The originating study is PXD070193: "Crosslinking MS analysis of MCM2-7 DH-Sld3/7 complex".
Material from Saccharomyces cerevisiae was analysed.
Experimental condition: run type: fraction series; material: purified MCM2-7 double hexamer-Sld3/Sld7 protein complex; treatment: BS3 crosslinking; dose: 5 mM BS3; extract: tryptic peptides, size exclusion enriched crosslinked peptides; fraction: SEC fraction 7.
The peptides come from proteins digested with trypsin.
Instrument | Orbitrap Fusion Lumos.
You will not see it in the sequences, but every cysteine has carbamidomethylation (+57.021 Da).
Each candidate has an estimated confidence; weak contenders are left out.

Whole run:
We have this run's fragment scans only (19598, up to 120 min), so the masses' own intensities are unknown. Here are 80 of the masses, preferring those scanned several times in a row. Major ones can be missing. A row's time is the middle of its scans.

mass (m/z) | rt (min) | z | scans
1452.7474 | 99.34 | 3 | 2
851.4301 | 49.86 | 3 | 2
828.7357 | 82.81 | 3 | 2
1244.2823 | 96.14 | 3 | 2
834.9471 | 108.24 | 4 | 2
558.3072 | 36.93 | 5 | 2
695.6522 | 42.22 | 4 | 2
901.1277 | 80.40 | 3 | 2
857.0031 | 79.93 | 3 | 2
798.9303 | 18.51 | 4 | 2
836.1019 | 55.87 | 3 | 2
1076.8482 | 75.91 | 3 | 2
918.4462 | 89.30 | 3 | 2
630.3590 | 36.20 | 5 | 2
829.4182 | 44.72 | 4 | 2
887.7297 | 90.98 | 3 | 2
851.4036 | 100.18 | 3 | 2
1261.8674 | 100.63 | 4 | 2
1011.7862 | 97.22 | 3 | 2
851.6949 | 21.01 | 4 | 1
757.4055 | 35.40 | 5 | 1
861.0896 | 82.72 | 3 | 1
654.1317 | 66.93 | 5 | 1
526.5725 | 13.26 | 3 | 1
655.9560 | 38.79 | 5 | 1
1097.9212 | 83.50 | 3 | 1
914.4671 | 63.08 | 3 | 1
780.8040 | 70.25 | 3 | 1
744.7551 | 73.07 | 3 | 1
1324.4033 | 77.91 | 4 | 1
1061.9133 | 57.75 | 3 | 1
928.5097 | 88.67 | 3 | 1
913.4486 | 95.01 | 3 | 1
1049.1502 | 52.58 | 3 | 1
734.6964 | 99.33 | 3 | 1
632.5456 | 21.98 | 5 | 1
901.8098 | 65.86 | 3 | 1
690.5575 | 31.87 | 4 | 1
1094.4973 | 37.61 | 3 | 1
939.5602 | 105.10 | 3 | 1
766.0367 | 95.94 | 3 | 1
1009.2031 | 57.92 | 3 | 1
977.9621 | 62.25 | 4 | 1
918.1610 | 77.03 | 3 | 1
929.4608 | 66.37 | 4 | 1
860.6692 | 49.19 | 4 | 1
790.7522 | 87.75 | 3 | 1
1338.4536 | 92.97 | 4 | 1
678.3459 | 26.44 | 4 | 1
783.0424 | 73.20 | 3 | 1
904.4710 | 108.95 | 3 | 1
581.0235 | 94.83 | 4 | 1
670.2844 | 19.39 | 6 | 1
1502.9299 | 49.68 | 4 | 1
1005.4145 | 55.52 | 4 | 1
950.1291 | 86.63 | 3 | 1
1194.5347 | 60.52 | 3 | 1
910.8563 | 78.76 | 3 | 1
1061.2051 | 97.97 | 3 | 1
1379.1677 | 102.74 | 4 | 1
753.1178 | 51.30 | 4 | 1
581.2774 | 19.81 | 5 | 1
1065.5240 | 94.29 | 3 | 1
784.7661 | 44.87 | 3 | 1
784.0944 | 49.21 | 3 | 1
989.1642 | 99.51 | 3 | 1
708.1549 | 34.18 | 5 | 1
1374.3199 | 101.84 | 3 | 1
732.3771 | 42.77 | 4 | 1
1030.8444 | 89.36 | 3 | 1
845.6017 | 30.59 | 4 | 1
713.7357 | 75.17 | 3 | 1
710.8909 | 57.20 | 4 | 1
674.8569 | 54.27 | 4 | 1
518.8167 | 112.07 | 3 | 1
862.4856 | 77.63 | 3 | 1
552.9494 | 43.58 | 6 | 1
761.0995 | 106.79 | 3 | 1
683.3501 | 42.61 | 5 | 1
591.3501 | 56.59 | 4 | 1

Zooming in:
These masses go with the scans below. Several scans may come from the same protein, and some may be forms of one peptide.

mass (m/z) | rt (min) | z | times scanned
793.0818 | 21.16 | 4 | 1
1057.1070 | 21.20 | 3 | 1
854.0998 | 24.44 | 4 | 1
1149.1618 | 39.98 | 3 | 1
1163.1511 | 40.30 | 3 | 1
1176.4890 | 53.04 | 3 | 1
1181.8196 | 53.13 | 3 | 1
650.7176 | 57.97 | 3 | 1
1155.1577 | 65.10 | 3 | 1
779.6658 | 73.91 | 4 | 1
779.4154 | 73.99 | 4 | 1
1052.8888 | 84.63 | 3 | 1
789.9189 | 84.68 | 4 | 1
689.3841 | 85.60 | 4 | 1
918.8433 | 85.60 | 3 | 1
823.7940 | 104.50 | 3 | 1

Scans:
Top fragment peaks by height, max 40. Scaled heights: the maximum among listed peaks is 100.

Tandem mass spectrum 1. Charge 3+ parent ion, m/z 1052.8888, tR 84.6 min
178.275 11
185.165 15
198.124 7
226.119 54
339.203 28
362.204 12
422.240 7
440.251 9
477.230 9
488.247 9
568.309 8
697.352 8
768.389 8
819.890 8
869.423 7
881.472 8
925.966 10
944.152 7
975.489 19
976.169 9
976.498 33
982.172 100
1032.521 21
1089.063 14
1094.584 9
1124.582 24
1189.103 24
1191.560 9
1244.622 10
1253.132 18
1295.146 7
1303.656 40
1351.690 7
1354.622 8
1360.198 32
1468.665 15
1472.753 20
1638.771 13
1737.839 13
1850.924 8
Likeliest peptide: VIPQLTQEAINVIVK[Acetyl]NYTDLRNDDNTK (prob. 0.90)
Marked peaks:
178.275 11 unknown
185.165 15 a2
198.124 7 int PQ-CO
226.119 54 int PQ
339.203 28 int IPQ
362.204 12 y3
422.240 7 unknown
440.251 9 int PQLT
477.230 9 y4
488.247 9 y8++
568.309 8 int PQLTQ
697.352 8 int PQLTQE
768.389 8 unknown
819.890 8 y13++
869.423 7 y14++
881.472 8 unknown
925.966 10 y15++
944.152 7 unknown
975.489 19 y8
976.169 9 unknown
976.498 33 unknown
982.172 100 y25+++
1032.521 21 y17++
1089.063 14 y18++
1094.584 9 unknown
1124.582 24 y19++
1189.103 24 y20++
1191.560 9 y10
1244.622 10 y21-NH3++
1253.132 18 y21++
1295.146 7 y22-NH3++
1303.656 40 y22++
1351.690 7 y23-NH3++
1354.622 8 y11
1360.198 32 y23++
1468.665 15 y12
1472.753 20 y25++
1638.771 13 y13
1737.839 13 y14
1850.924 8 y15

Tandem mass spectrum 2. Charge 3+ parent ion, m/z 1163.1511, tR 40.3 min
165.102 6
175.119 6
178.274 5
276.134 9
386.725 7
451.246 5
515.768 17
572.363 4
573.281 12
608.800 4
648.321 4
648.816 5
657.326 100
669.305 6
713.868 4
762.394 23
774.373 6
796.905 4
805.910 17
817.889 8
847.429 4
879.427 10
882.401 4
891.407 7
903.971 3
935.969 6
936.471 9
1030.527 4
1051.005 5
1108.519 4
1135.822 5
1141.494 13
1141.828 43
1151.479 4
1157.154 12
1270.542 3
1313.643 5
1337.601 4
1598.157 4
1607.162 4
Likeliest peptide: FQDDEQNAGEDDNDIM[Oxidation]SPLPADEEAELQRR plus an aluminium ion in place of three protons (+23.958 Da), site not determined (prob. 0.90)
Marked peaks:
165.102 6 unknown
175.119 6 y1
178.274 5 unknown
276.134 9 b2
386.725 7 y6++
451.246 5 y7++
515.768 17 y8++
572.363 4 y4
573.281 12 y9++
608.800 4 y10++
648.321 4 y11-H2O++
648.816 5 y11-NH3++
657.326 100 y11++
669.305 6 unknown
713.868 4 y12++
762.394 23 y13++
774.373 6 unknown
796.905 4 y14-H2O++
805.910 17 y14++
817.889 8 unknown
847.429 4 y15-CH4SO++
879.427 10 y15++
882.401 4 unknown
891.407 7 unknown
903.971 3 y16-CH4SO++
935.969 6 y16++
936.471 9 y16++ 13C
1030.527 4 y8
1051.005 5 unknown
1108.519 4 unknown
1135.822 5 unknown
1141.494 13 unknown
1141.828 43 unknown
1151.479 4 unknown
1157.154 12 precursor-H2O+++
1270.542 3 y22++
1313.643 5 y11
1337.601 4 unknown
1598.157 4 y28-NH3++
1607.162 4 unknown

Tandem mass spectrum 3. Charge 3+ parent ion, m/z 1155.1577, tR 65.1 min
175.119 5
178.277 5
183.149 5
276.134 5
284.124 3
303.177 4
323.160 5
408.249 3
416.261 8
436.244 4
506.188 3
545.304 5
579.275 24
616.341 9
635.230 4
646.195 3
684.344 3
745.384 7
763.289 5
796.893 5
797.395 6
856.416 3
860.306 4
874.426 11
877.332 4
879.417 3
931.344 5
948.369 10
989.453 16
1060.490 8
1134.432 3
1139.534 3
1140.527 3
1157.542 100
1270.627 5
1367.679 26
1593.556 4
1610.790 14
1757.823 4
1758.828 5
Likeliest peptide: RFQDDEQNAGEDDNDIM[Oxidation]SPLPADEEAELQR (prob. 0.90)
Marked peaks:
175.119 5 y1
178.277 5 unknown
183.149 5 unknown
276.134 5 int FQ
284.124 3 int PAD
303.177 4 y2
323.160 5 unknown
408.249 3 unknown
416.261 8 y3
436.244 4 unknown
506.188 3 int FQDD
545.304 5 y4
579.275 24 y10++
616.341 9 y5
635.230 4 unknown
646.195 3 unknown
684.344 3 y12++
745.384 7 y6
763.289 5 unknown
796.893 5 unknown
797.395 6 unknown
856.416 3 y7-H2O
860.306 4 unknown
874.426 11 y7
877.332 4 unknown
879.417 3 unknown
931.344 5 unknown
948.369 10 unknown
989.453 16 y8
1060.490 8 y9
1134.432 3 unknown
1139.534 3 y10-H2O
1140.527 3 unknown
1157.542 100 y10
1270.627 5 y11
1367.679 26 y12
1593.556 4 unknown
1610.790 14 unknown
1757.823 4 unknown
1758.828 5 unknown

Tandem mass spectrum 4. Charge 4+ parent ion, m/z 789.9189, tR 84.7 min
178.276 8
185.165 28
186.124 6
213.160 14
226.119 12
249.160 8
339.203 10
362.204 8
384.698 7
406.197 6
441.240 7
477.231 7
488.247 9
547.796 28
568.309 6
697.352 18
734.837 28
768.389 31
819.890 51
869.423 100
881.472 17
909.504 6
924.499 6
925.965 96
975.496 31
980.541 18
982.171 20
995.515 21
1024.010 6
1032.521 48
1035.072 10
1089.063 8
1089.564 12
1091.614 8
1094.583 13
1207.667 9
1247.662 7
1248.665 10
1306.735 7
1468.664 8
Likeliest peptide: VIPQLTQEAINVIVK[Acetyl]NYTDLRNDDNTK (prob. 0.40)
Marked peaks:
178.276 8 unknown
185.165 28 a2
186.124 6 unknown
213.160 14 b2
226.119 12 int PQ
249.160 8 unknown
339.203 10 int IPQ
362.204 8 y3
384.698 7 unknown
406.197 6 unknown
441.240 7 unknown
477.231 7 y4
488.247 9 y8++
547.796 28 unknown
568.309 6 int PQLTQ
697.352 18 int PQLTQE
734.837 28 y12++
768.389 31 unknown
819.890 51 y13++
869.423 100 y14++
881.472 17 unknown
909.504 6 b8
924.499 6 unknown
925.965 96 y15++
975.496 31 unknown
980.541 18 b9
982.171 20 y25+++
995.515 21 unknown
1024.010 6 y17-NH3++
1032.521 48 y17++
1035.072 10 unknown
1089.063 8 y18++
1089.564 12 y18++ 13C
1091.614 8 unknown
1094.583 13 unknown
1207.667 9 b11
1247.662 7 unknown
1248.665 10 unknown
1306.735 7 b12
1468.664 8 y12

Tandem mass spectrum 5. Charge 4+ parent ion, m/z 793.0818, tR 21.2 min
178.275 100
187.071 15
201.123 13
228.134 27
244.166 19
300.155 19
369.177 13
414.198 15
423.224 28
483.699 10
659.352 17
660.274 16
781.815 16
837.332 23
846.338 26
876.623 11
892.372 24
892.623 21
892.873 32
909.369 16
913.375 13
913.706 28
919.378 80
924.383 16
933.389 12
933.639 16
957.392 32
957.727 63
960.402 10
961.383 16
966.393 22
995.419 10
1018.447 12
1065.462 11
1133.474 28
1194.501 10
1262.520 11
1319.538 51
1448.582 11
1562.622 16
Likeliest peptide: ADINPEEHSNSGAGVENEGEDDEDHVFEK (prob. 0.99)
Marked peaks:
178.275 100 unknown
187.071 15 b2
201.123 13 unknown
228.134 27 int IN
244.166 19 unknown
300.155 19 b3
369.177 13 unknown
414.198 15 b4
423.224 28 y3
483.699 10 unknown
659.352 17 y5
660.274 16 y11++
781.815 16 y13++
837.332 23 y14-H2O++
846.338 26 y14++
876.623 11 unknown
892.372 24 unknown
892.623 21 unknown
892.873 32 unknown
909.369 16 unknown
913.375 13 unknown
913.706 28 unknown
919.378 80 y25+++
924.383 16 y16++
933.389 12 unknown
933.639 16 unknown
957.392 32 y26+++
957.727 63 y26+++ 13C
960.402 10 unknown
961.383 16 unknown
966.393 22 unknown
995.419 10 unknown
1018.447 12 y8
1065.462 11 unknown
1133.474 28 y9
1194.501 10 b11
1262.520 11 y10
1319.538 51 y11
1448.582 11 y12
1562.622 16 y13

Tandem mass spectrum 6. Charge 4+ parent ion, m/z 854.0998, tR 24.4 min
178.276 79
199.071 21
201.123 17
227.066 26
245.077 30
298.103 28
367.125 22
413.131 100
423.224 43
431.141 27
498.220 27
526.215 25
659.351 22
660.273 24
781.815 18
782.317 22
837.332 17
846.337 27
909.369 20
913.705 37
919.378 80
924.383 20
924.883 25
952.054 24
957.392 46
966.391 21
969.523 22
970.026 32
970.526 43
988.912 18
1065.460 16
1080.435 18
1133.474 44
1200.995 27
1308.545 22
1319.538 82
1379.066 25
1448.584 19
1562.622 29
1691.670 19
Against scan 5, the neutral mass is about 244.07 Da heavier. Recurring here: scan 5's y11++, y12, y13, y13++, y14++, y16++, y25+++ and y26+++. Moved by the same mass: scan 5's b2 to 431.141 (b4 here).
Likeliest peptide: EDADINPEEHSNSGAGVENEGEDDEDHVFEK (prob. 0.90)
Marked peaks:
178.276 79 unknown
199.071 21 unknown
201.123 17 unknown
227.066 26 b2-H2O
245.077 30 b2
298.103 28 b3-H2O
367.125 22 unknown
413.131 100 b4-H2O
423.224 43 y3
431.141 27 b4
498.220 27 unknown
526.215 25 b5-H2O
659.351 22 y5
660.273 24 y11++
781.815 18 y13++
782.317 22 y13++ 13C
837.332 17 y14-H2O++
846.337 27 y14++
909.369 20 unknown
913.705 37 unknown
919.378 80 y25+++
924.383 20 y16++
924.883 25 y16++ 13C
952.054 24 unknown
957.392 46 y26+++
966.391 21 unknown
969.523 22 unknown
970.026 32 unknown
970.526 43 unknown
988.912 18 unknown
1065.460 16 unknown
1080.435 18 y20-NH3++
1133.474 44 y9
1200.995 27 y22++
1308.545 22 unknown
1319.538 82 y11
1379.066 25 unknown
1448.584 19 y12
1562.622 29 y13
1691.670 19 y14

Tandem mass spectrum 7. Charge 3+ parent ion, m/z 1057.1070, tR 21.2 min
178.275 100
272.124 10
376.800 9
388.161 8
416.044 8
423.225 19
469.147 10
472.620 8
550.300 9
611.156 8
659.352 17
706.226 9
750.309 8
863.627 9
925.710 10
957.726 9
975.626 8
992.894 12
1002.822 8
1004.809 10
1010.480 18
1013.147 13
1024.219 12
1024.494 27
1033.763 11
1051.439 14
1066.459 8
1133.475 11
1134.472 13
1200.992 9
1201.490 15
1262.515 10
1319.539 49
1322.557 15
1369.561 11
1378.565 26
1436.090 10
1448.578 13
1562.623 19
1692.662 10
The same neutral mass as scan 5, in a different charge state and at about the same time. Shared peaks include that scan's y3, y5, y9, y10, y11, y12 and y13.
Likeliest peptide: ADINPEEHSNSGAGVENEGEDDEDHVFEK (prob. 0.90)
Marked peaks:
178.275 100 unknown
272.124 10 unknown
376.800 9 unknown
388.161 8 unknown
416.044 8 unknown
423.225 19 y3
469.147 10 unknown
472.620 8 unknown
550.300 9 unknown
611.156 8 unknown
659.352 17 y5
706.226 9 unknown
750.309 8 unknown
863.627 9 unknown
925.710 10 unknown
957.726 9 unknown
975.626 8 unknown
992.894 12 unknown
1002.822 8 unknown
1004.809 10 unknown
1010.480 18 unknown
1013.147 13 unknown
1024.219 12 unknown
1024.494 27 unknown
1033.763 11 unknown
1051.439 14 precursor-NH3+++
1066.459 8 unknown
1133.475 11 y9
1134.472 13 y9 13C
1200.992 9 y22++
1201.490 15 y22++ 13C
1262.515 10 y10
1319.539 49 y11
1322.557 15 b13
1369.561 11 y25-H2O++
1378.565 26 y25++
1436.090 10 unknown
1448.578 13 y12
1562.623 19 y13
1692.662 10 unknown

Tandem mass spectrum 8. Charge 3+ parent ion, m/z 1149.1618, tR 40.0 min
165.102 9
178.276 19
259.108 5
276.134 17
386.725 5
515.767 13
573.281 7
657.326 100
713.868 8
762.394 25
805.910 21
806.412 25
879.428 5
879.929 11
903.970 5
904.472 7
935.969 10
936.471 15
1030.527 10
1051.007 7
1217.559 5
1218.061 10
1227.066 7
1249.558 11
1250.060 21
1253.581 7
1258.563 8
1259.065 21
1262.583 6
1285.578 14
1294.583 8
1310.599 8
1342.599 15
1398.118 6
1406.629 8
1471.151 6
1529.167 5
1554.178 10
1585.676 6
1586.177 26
Likeliest peptide: FQDDEQNAGEDDND[Dehydrated]IM[Oxidation]SPLPADEEAELQRR (prob. 0.05); alternatively FQDDEQNAGED[Dehydrated]DNDIM[Oxidation]SPLPADEEAELQRR (prob. 0.05); alternatively FQDDEQNAGEDD[Dehydrated]NDIM[Oxidation]SPLPADEEAELQRR (prob. 0.05); alternatively FQD[Dehydrated]DEQNAGEDDNDIM[Oxidation]SPLPADEEAELQRR (prob. 0.05)
Localization is not certain.
Marked peaks (top candidate):
165.102 9 unknown
178.276 19 unknown
259.108 5 b2-NH3
276.134 17 b2
386.725 5 y6++
515.767 13 y8++
573.281 7 y9++
657.326 100 y11++
713.868 8 y12++
762.394 25 y13++
805.910 21 y14++
806.412 25 y14++ 13C
879.428 5 y15++
879.929 11 y15++ 13C
903.970 5 y16-CH4SO++
904.472 7 y16-CH4SO++ 13C
935.969 10 y16++
936.471 15 y16++ 13C
1030.527 10 y8
1051.007 7 unknown
1217.559 5 y22-CH4SO++
1218.061 10 y22-CH4SO++ 13C
1227.066 7 unknown
1249.558 11 y22++
1250.060 21 y22++ 13C
1253.581 7 unknown
1258.563 8 unknown
1259.065 21 unknown
1262.583 6 unknown
1285.578 14 unknown
1294.583 8 unknown
1310.599 8 unknown
1342.599 15 unknown
1398.118 6 unknown
1406.629 8 unknown
1471.151 6 unknown
1529.167 5 unknown
1554.178 10 unknown
1585.676 6 y28++
1586.177 26 unknown

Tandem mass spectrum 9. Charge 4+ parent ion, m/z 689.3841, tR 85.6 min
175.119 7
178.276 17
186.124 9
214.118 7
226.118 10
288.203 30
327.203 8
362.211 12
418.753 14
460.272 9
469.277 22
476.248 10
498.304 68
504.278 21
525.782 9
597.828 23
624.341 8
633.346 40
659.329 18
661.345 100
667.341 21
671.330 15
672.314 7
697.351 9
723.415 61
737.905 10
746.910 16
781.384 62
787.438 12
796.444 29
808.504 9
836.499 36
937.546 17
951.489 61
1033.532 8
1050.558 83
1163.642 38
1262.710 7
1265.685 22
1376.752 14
Likeliest peptide: ERVIPQLTQEAINVIVK[Acetyl]NYTDLR (prob. 0.90)
Marked peaks:
175.119 7 y1
178.276 17 unknown
186.124 9 int NV-CO
214.118 7 int NV
226.118 10 int PQ
288.203 30 y2
327.203 8 int INV
362.211 12 b6++
418.753 14 b7++
460.272 9 b8-H2O++
469.277 22 b8++
476.248 10 y7++
498.304 68 b4
504.278 21 y4
525.782 9 y8++
597.828 23 b10++
624.341 8 b11-H2O++
633.346 40 b11++
659.329 18 unknown
661.345 100 unknown
667.341 21 y5
671.330 15 unknown
672.314 7 unknown
697.351 9 int PQLTQE
723.415 61 b6
737.905 10 b13-H2O++
746.910 16 b13++
781.384 62 y6
787.438 12 b14-H2O++
796.444 29 b14++
808.504 9 a7
836.499 36 b7
937.546 17 b8
951.489 61 y7
1033.532 8 y8-NH3
1050.558 83 y8
1163.642 38 y9
1262.710 7 y10
1265.685 22 b11
1376.752 14 y11

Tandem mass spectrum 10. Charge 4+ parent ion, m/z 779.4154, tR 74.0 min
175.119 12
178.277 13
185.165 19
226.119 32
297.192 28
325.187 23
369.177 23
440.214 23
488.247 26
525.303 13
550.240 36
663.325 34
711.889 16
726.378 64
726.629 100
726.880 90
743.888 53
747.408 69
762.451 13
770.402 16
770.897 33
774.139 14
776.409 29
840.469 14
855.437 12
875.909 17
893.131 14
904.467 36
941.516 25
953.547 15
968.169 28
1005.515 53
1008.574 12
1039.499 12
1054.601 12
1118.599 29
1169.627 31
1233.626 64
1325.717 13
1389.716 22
Likeliest peptide: VIPQLTQEAINVIVKNYTDLRNDDNTK (prob. 0.60)
Marked peaks:
175.119 12 unknown
178.277 13 unknown
185.165 19 a2
226.119 32 unknown
297.192 28 unknown
325.187 23 unknown
369.177 23 unknown
440.214 23 unknown
488.247 26 y8++
525.303 13 unknown
550.240 36 unknown
663.325 34 unknown
711.889 16 unknown
726.378 64 y25++++
726.629 100 y25++++ 13C
726.880 90 y25++++ 13C2
743.888 53 unknown
747.408 69 unknown
762.451 13 b7-H2O
770.402 16 unknown
770.897 33 unknown
774.139 14 unknown
776.409 29 unknown
840.469 14 unknown
855.437 12 y22+++
875.909 17 unknown
893.131 14 y23+++
904.467 36 unknown
941.516 25 unknown
953.547 15 b17-H2O++
968.169 28 y25+++
1005.515 53 unknown
1008.574 12 unknown
1039.499 12 unknown
1054.601 12 unknown
1118.599 29 b20-NH3++
1169.627 31 unknown
1233.626 64 unknown
1325.717 13 unknown
1389.716 22 unknown

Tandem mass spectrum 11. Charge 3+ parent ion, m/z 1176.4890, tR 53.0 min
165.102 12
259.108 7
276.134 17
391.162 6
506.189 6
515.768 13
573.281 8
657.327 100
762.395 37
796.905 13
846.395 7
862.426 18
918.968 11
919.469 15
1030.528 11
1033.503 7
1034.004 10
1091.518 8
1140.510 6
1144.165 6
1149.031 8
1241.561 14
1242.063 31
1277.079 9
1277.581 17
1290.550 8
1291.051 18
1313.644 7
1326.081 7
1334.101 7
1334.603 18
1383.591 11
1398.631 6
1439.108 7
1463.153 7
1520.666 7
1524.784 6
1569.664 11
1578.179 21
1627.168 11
Compared with scan 2, this peptide measures about 40.01 Da heavier. The peaks in common include scan 2's b2, y8, y8++, y9++, y11, y11++ and y13++. Shifted by that mass, divided by the ion's charge: scan 2's y22++ to 1290.550.
Likeliest peptide: FQDDEQNAGEDDNDIMS[Phospho]PLPADEEAELQRR (prob. 0.90)
Marked peaks:
165.102 12 unknown
259.108 7 b2-NH3
276.134 17 b2
391.162 6 b3
506.189 6 b4
515.768 13 y8++
573.281 8 y9++
657.327 100 y11++
762.395 37 y13++
796.905 13 y14-H3PO4++
846.395 7 unknown
862.426 18 y15-H3PO4++
918.968 11 y16-H3PO4++
919.469 15 y16-H3PO4++ 13C
1030.528 11 y8
1033.503 7 y18-H3PO4++
1034.004 10 y18-H3PO4++ 13C
1091.518 8 unknown
1140.510 6 unknown
1144.165 6 unknown
1149.031 8 unknown
1241.561 14 y22-H3PO4++
1242.063 31 y22-H3PO4++ 13C
1277.079 9 y23-H3PO4++
1277.581 17 y23-H3PO4++ 13C
1290.550 8 y22++
1291.051 18 y22++ 13C
1313.644 7 y11
1326.081 7 y23++
1334.101 7 y24-H3PO4++
1334.603 18 y24-H3PO4++ 13C
1383.591 11 unknown
1398.631 6 unknown
1439.108 7 unknown
1463.153 7 unknown
1520.666 7 unknown
1524.784 6 unknown
1569.664 11 unknown
1578.179 21 unknown
1627.168 11 unknown

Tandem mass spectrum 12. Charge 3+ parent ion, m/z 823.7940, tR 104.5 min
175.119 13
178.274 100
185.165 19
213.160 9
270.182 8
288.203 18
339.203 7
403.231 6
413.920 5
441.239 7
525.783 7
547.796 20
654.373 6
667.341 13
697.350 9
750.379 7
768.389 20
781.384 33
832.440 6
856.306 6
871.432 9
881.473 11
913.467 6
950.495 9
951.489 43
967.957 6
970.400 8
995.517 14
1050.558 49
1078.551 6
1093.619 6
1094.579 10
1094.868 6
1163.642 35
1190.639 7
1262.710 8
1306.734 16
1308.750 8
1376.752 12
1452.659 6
Against scan 9, the neutral mass is about 285.15 Da lighter. Recurring here: scan 9's y5, y6, y7, y8, y8++, y9, y10 and y11. Shifted by that mass: scan 9's b4 to 213.160 (b2 here).
Likeliest peptide: VIPQLTQEAINVIVK[Acetyl]NYTDLR (prob. 0.90)
Marked peaks:
175.119 13 y1
178.274 100 unknown
185.165 19 a2
213.160 9 b2
270.182 8 int VK[Acetyl]
288.203 18 y2
339.203 7 int IPQ
403.231 6 y3
413.920 5 unknown
441.239 7 unknown
525.783 7 y8++
547.796 20 unknown
654.373 6 unknown
667.341 13 y5
697.350 9 int PQLTQE
750.379 7 unknown
768.389 20 unknown
781.384 33 y6
832.440 6 unknown
856.306 6 unknown
871.432 9 unknown
881.473 11 unknown
913.467 6 unknown
950.495 9 unknown
951.489 43 y7
967.957 6 unknown
970.400 8 unknown
995.517 14 unknown
1050.558 49 y8
1078.551 6 unknown
1093.619 6 b10
1094.579 10 unknown
1094.868 6 unknown
1163.642 35 y9
1190.639 7 b11-NH3
1262.710 8 y10
1306.734 16 b12
1308.750 8 unknown
1376.752 12 y11
1452.659 6 unknown

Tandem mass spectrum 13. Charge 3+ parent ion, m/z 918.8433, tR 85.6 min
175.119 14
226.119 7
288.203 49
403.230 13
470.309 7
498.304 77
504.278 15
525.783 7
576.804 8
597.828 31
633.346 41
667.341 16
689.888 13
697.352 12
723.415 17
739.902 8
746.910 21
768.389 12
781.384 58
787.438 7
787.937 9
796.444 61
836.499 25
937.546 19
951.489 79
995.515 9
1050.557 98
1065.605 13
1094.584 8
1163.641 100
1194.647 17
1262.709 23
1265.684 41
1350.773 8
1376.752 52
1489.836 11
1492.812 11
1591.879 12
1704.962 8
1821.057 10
The same neutral mass as scan 9, at another charge and at about the same time. Shared peaks include that scan's y5, y6, y7, y8, y8++, y9, y10 and y11.
Likeliest peptide: ERVIPQLTQEAINVIVK[Acetyl]NYTDLR (prob. 0.90)
Marked peaks:
175.119 14 y1
226.119 7 int PQ
288.203 49 y2
403.230 13 y3
470.309 7 a4
498.304 77 b4
504.278 15 y4
525.783 7 y8++
576.804 8 unknown
597.828 31 b10++
633.346 41 b11++
667.341 16 y5
689.888 13 b12++
697.352 12 int PQLTQE
723.415 17 b6
739.902 8 unknown
746.910 21 b13++
768.389 12 unknown
781.384 58 y6
787.438 7 b14-H2O++
787.937 9 b14-NH3++
796.444 61 b14++
836.499 25 b7
937.546 19 b8
951.489 79 y7
995.515 9 unknown
1050.557 98 y8
1065.605 13 b9
1094.584 8 unknown
1163.641 100 y9
1194.647 17 b10
1262.709 23 y10
1265.684 41 b11
1350.773 8 unknown
1376.752 52 y11
1489.836 11 y12
1492.812 11 b13
1591.879 12 b14
1704.962 8 b15
1821.057 10 unknown

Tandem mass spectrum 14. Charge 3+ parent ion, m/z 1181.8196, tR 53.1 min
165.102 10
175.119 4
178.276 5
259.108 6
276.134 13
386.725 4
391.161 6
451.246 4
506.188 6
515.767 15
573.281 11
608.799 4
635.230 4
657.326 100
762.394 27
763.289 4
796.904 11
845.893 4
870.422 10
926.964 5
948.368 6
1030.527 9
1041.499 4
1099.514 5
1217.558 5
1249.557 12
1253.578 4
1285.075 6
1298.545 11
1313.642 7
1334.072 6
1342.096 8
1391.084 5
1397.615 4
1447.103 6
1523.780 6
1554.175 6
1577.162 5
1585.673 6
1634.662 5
Against scan 11, this peptide measures about 15.99 Da heavier. The peaks in common include that scan's b3, b4, y8, y8++, y9++, y11, y11++ and y13++. Shifted by that mass, divided by the ion's charge: scan 11's y22++ to 1298.545, y23++ to 1334.072.
Likeliest peptide: FQDDEQNAGEDDNDIM[Oxidation]S[Phospho]PLPADEEAELQRR (prob. 0.99)
Marked peaks:
165.102 10 unknown
175.119 4 y1
178.276 5 unknown
259.108 6 b2-NH3
276.134 13 b2
386.725 4 y6++
391.161 6 b3
451.246 4 y7++
506.188 6 b4
515.767 15 y8++
573.281 11 y9++
608.799 4 y10++
635.230 4 b5
657.326 100 y11++
762.394 27 y13++
763.289 4 b6
796.904 11 y14-H3PO4++
845.893 4 y14++
870.422 10 y15-H3PO4++
926.964 5 y16-H3PO4++
948.368 6 b8
1030.527 9 y8
1041.499 4 y18-H3PO4++
1099.514 5 unknown
1217.558 5 unknown
1249.557 12 y22-H3PO4++
1253.578 4 unknown
1285.075 6 y23-H3PO4++
1298.545 11 y22++
1313.642 7 y11
1334.072 6 y23++
1342.096 8 y24-H3PO4++
1391.084 5 y24++
1397.615 4 unknown
1447.103 6 unknown
1523.780 6 y13
1554.175 6 unknown
1577.162 5 y27++
1585.673 6 y28-H3PO4++
1634.662 5 y28++

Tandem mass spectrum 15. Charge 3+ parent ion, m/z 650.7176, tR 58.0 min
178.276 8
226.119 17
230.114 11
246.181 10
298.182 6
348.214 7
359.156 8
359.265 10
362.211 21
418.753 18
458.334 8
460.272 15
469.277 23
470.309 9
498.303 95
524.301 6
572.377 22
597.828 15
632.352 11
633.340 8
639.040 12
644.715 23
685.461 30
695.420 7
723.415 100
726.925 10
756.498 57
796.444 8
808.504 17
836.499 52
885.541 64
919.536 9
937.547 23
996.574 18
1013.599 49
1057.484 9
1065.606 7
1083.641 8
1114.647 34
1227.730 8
Against scan 9, this peptide measures about 804.38 Da lighter. The peaks in common include scan 9's b6++, b7, b7++, b8, b8++, b10++, b11++ and b14++. Moved by the same mass: scan 9's y8 to 246.181 (y2 here), y9 to 359.265 (y3 here), y10 to 458.334 (y4 here), y11 to 572.377 (y5 here).
Likeliest peptide: ERVIPQLTQEAINVIVK (prob. 0.99)
Marked peaks:
178.276 8 unknown
226.119 17 int PQ
230.114 11 int TQ
246.181 10 y2
298.182 6 b5++
348.214 7 unknown
359.156 8 int TQE
359.265 10 y3
362.211 21 b6++
418.753 18 b7++
458.334 8 y4
460.272 15 b8-H2O++
469.277 23 b8++
470.309 9 a4
498.303 95 b4
524.301 6 b9-H2O++
572.377 22 y5
597.828 15 b10++
632.352 11 unknown
633.340 8 b11++
639.040 12 unknown
644.715 23 precursor-H2O+++
685.461 30 y6
695.420 7 a6
723.415 100 b6
726.925 10 y13++
756.498 57 y7
796.444 8 b14++
808.504 17 a7
836.499 52 b7
885.541 64 y8
919.536 9 b8-H2O
937.547 23 b8
996.574 18 y9-NH3
1013.599 49 y9
1057.484 9 unknown
1065.606 7 b9
1083.641 8 unknown
1114.647 34 y10
1227.730 8 y11

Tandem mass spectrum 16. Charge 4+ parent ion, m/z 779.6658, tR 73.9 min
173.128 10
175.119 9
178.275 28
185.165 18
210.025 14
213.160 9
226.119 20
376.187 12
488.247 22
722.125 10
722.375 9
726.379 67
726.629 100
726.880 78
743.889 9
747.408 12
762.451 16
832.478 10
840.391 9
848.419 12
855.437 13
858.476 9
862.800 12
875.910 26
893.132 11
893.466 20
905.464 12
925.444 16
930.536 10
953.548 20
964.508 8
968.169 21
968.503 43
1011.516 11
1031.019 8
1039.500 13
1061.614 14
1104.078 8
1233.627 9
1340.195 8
Likeliest peptide: VIPQLTQEAINVIVKNYTDLRNDDNTK picked at isotope +1 (prob. 0.60)
Marked peaks:
173.128 10 unknown
175.119 9 unknown
178.275 28 unknown
185.165 18 a2
210.025 14 unknown
213.160 9 b2
226.119 20 unknown
376.187 12 unknown
488.247 22 y8++
722.125 10 unknown
722.375 9 unknown
726.379 67 y25++++
726.629 100 y25++++ 13C
726.880 78 y25++++ 13C2
743.889 9 unknown
747.408 12 unknown
762.451 16 b7-H2O
832.478 10 unknown
840.391 9 unknown
848.419 12 y14++
855.437 13 y22+++
858.476 9 unknown
862.800 12 unknown
875.910 26 unknown
893.132 11 y23+++
893.466 20 y23+++ 13C
905.464 12 unknown
925.444 16 unknown
930.536 10 unknown
953.548 20 b17-H2O++
964.508 8 unknown
968.169 21 y25+++
968.503 43 y25+++ 13C
1011.516 11 y17++
1031.019 8 unknown
1039.500 13 unknown
1061.614 14 unknown
1104.078 8 unknown
1233.627 9 unknown
1340.195 8 unknown

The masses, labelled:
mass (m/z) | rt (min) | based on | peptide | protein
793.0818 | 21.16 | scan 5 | ADINPEEHSNSGAGVENEGEDDEDHVFEK | MCM3
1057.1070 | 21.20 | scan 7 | ADINPEEHSNSGAGVENEGEDDEDHVFEK | MCM3
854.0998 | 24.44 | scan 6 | EDADINPEEHSNSGAGVENEGEDDEDHVFEK | MCM3
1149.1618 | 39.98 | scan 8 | FQDDEQNAGEDDND[Dehydrated]IM[Oxidation]SPLPADEEAELQRR (only a guess) | MCM3, if the peptide is right
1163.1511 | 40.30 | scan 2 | FQDDEQNAGEDDNDIM[Oxidation]SPLPADEEAELQRR with an aluminium ion in place of three protons (+23.958 Da); the site is not settled | MCM3
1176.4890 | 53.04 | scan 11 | FQDDEQNAGEDDNDIMS[Phospho]PLPADEEAELQRR | MCM3
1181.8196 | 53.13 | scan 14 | FQDDEQNAGEDDNDIM[Oxidation]S[Phospho]PLPADEEAELQRR | MCM3
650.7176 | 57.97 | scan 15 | ERVIPQLTQEAINVIVK | MCM3
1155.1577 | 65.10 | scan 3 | RFQDDEQNAGEDDNDIM[Oxidation]SPLPADEEAELQR | MCM3
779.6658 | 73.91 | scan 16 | VIPQLTQEAINVIVKNYTDLRNDDNTK picked at isotope +1 (uncertain) | MCM3, if the peptide is right
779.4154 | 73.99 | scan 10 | VIPQLTQEAINVIVKNYTDLRNDDNTK (uncertain) | MCM3, if the peptide is right
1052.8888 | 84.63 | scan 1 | VIPQLTQEAINVIVK[Acetyl]NYTDLRNDDNTK | MCM3
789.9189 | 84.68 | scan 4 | VIPQLTQEAINVIVK[Acetyl]NYTDLRNDDNTK (only a guess) | MCM3, if the peptide is right
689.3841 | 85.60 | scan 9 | ERVIPQLTQEAINVIVK[Acetyl]NYTDLR | MCM3
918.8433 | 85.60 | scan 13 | ERVIPQLTQEAINVIVK[Acetyl]NYTDLR | MCM3
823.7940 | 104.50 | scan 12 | VIPQLTQEAINVIVK[Acetyl]NYTDLR | MCM3

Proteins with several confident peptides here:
- Scans 1, 2, 3, 5, 6, 7, 9, 11, 12, 13, 14 and 15: 8 peptides of DNA replication licensing factor MCM3 (MCM3, P24279). These scans cover residues 594-624, 665-693 and 807-837 of its 971 residues. Scans 4, 8, 10 and 16 may belong here too.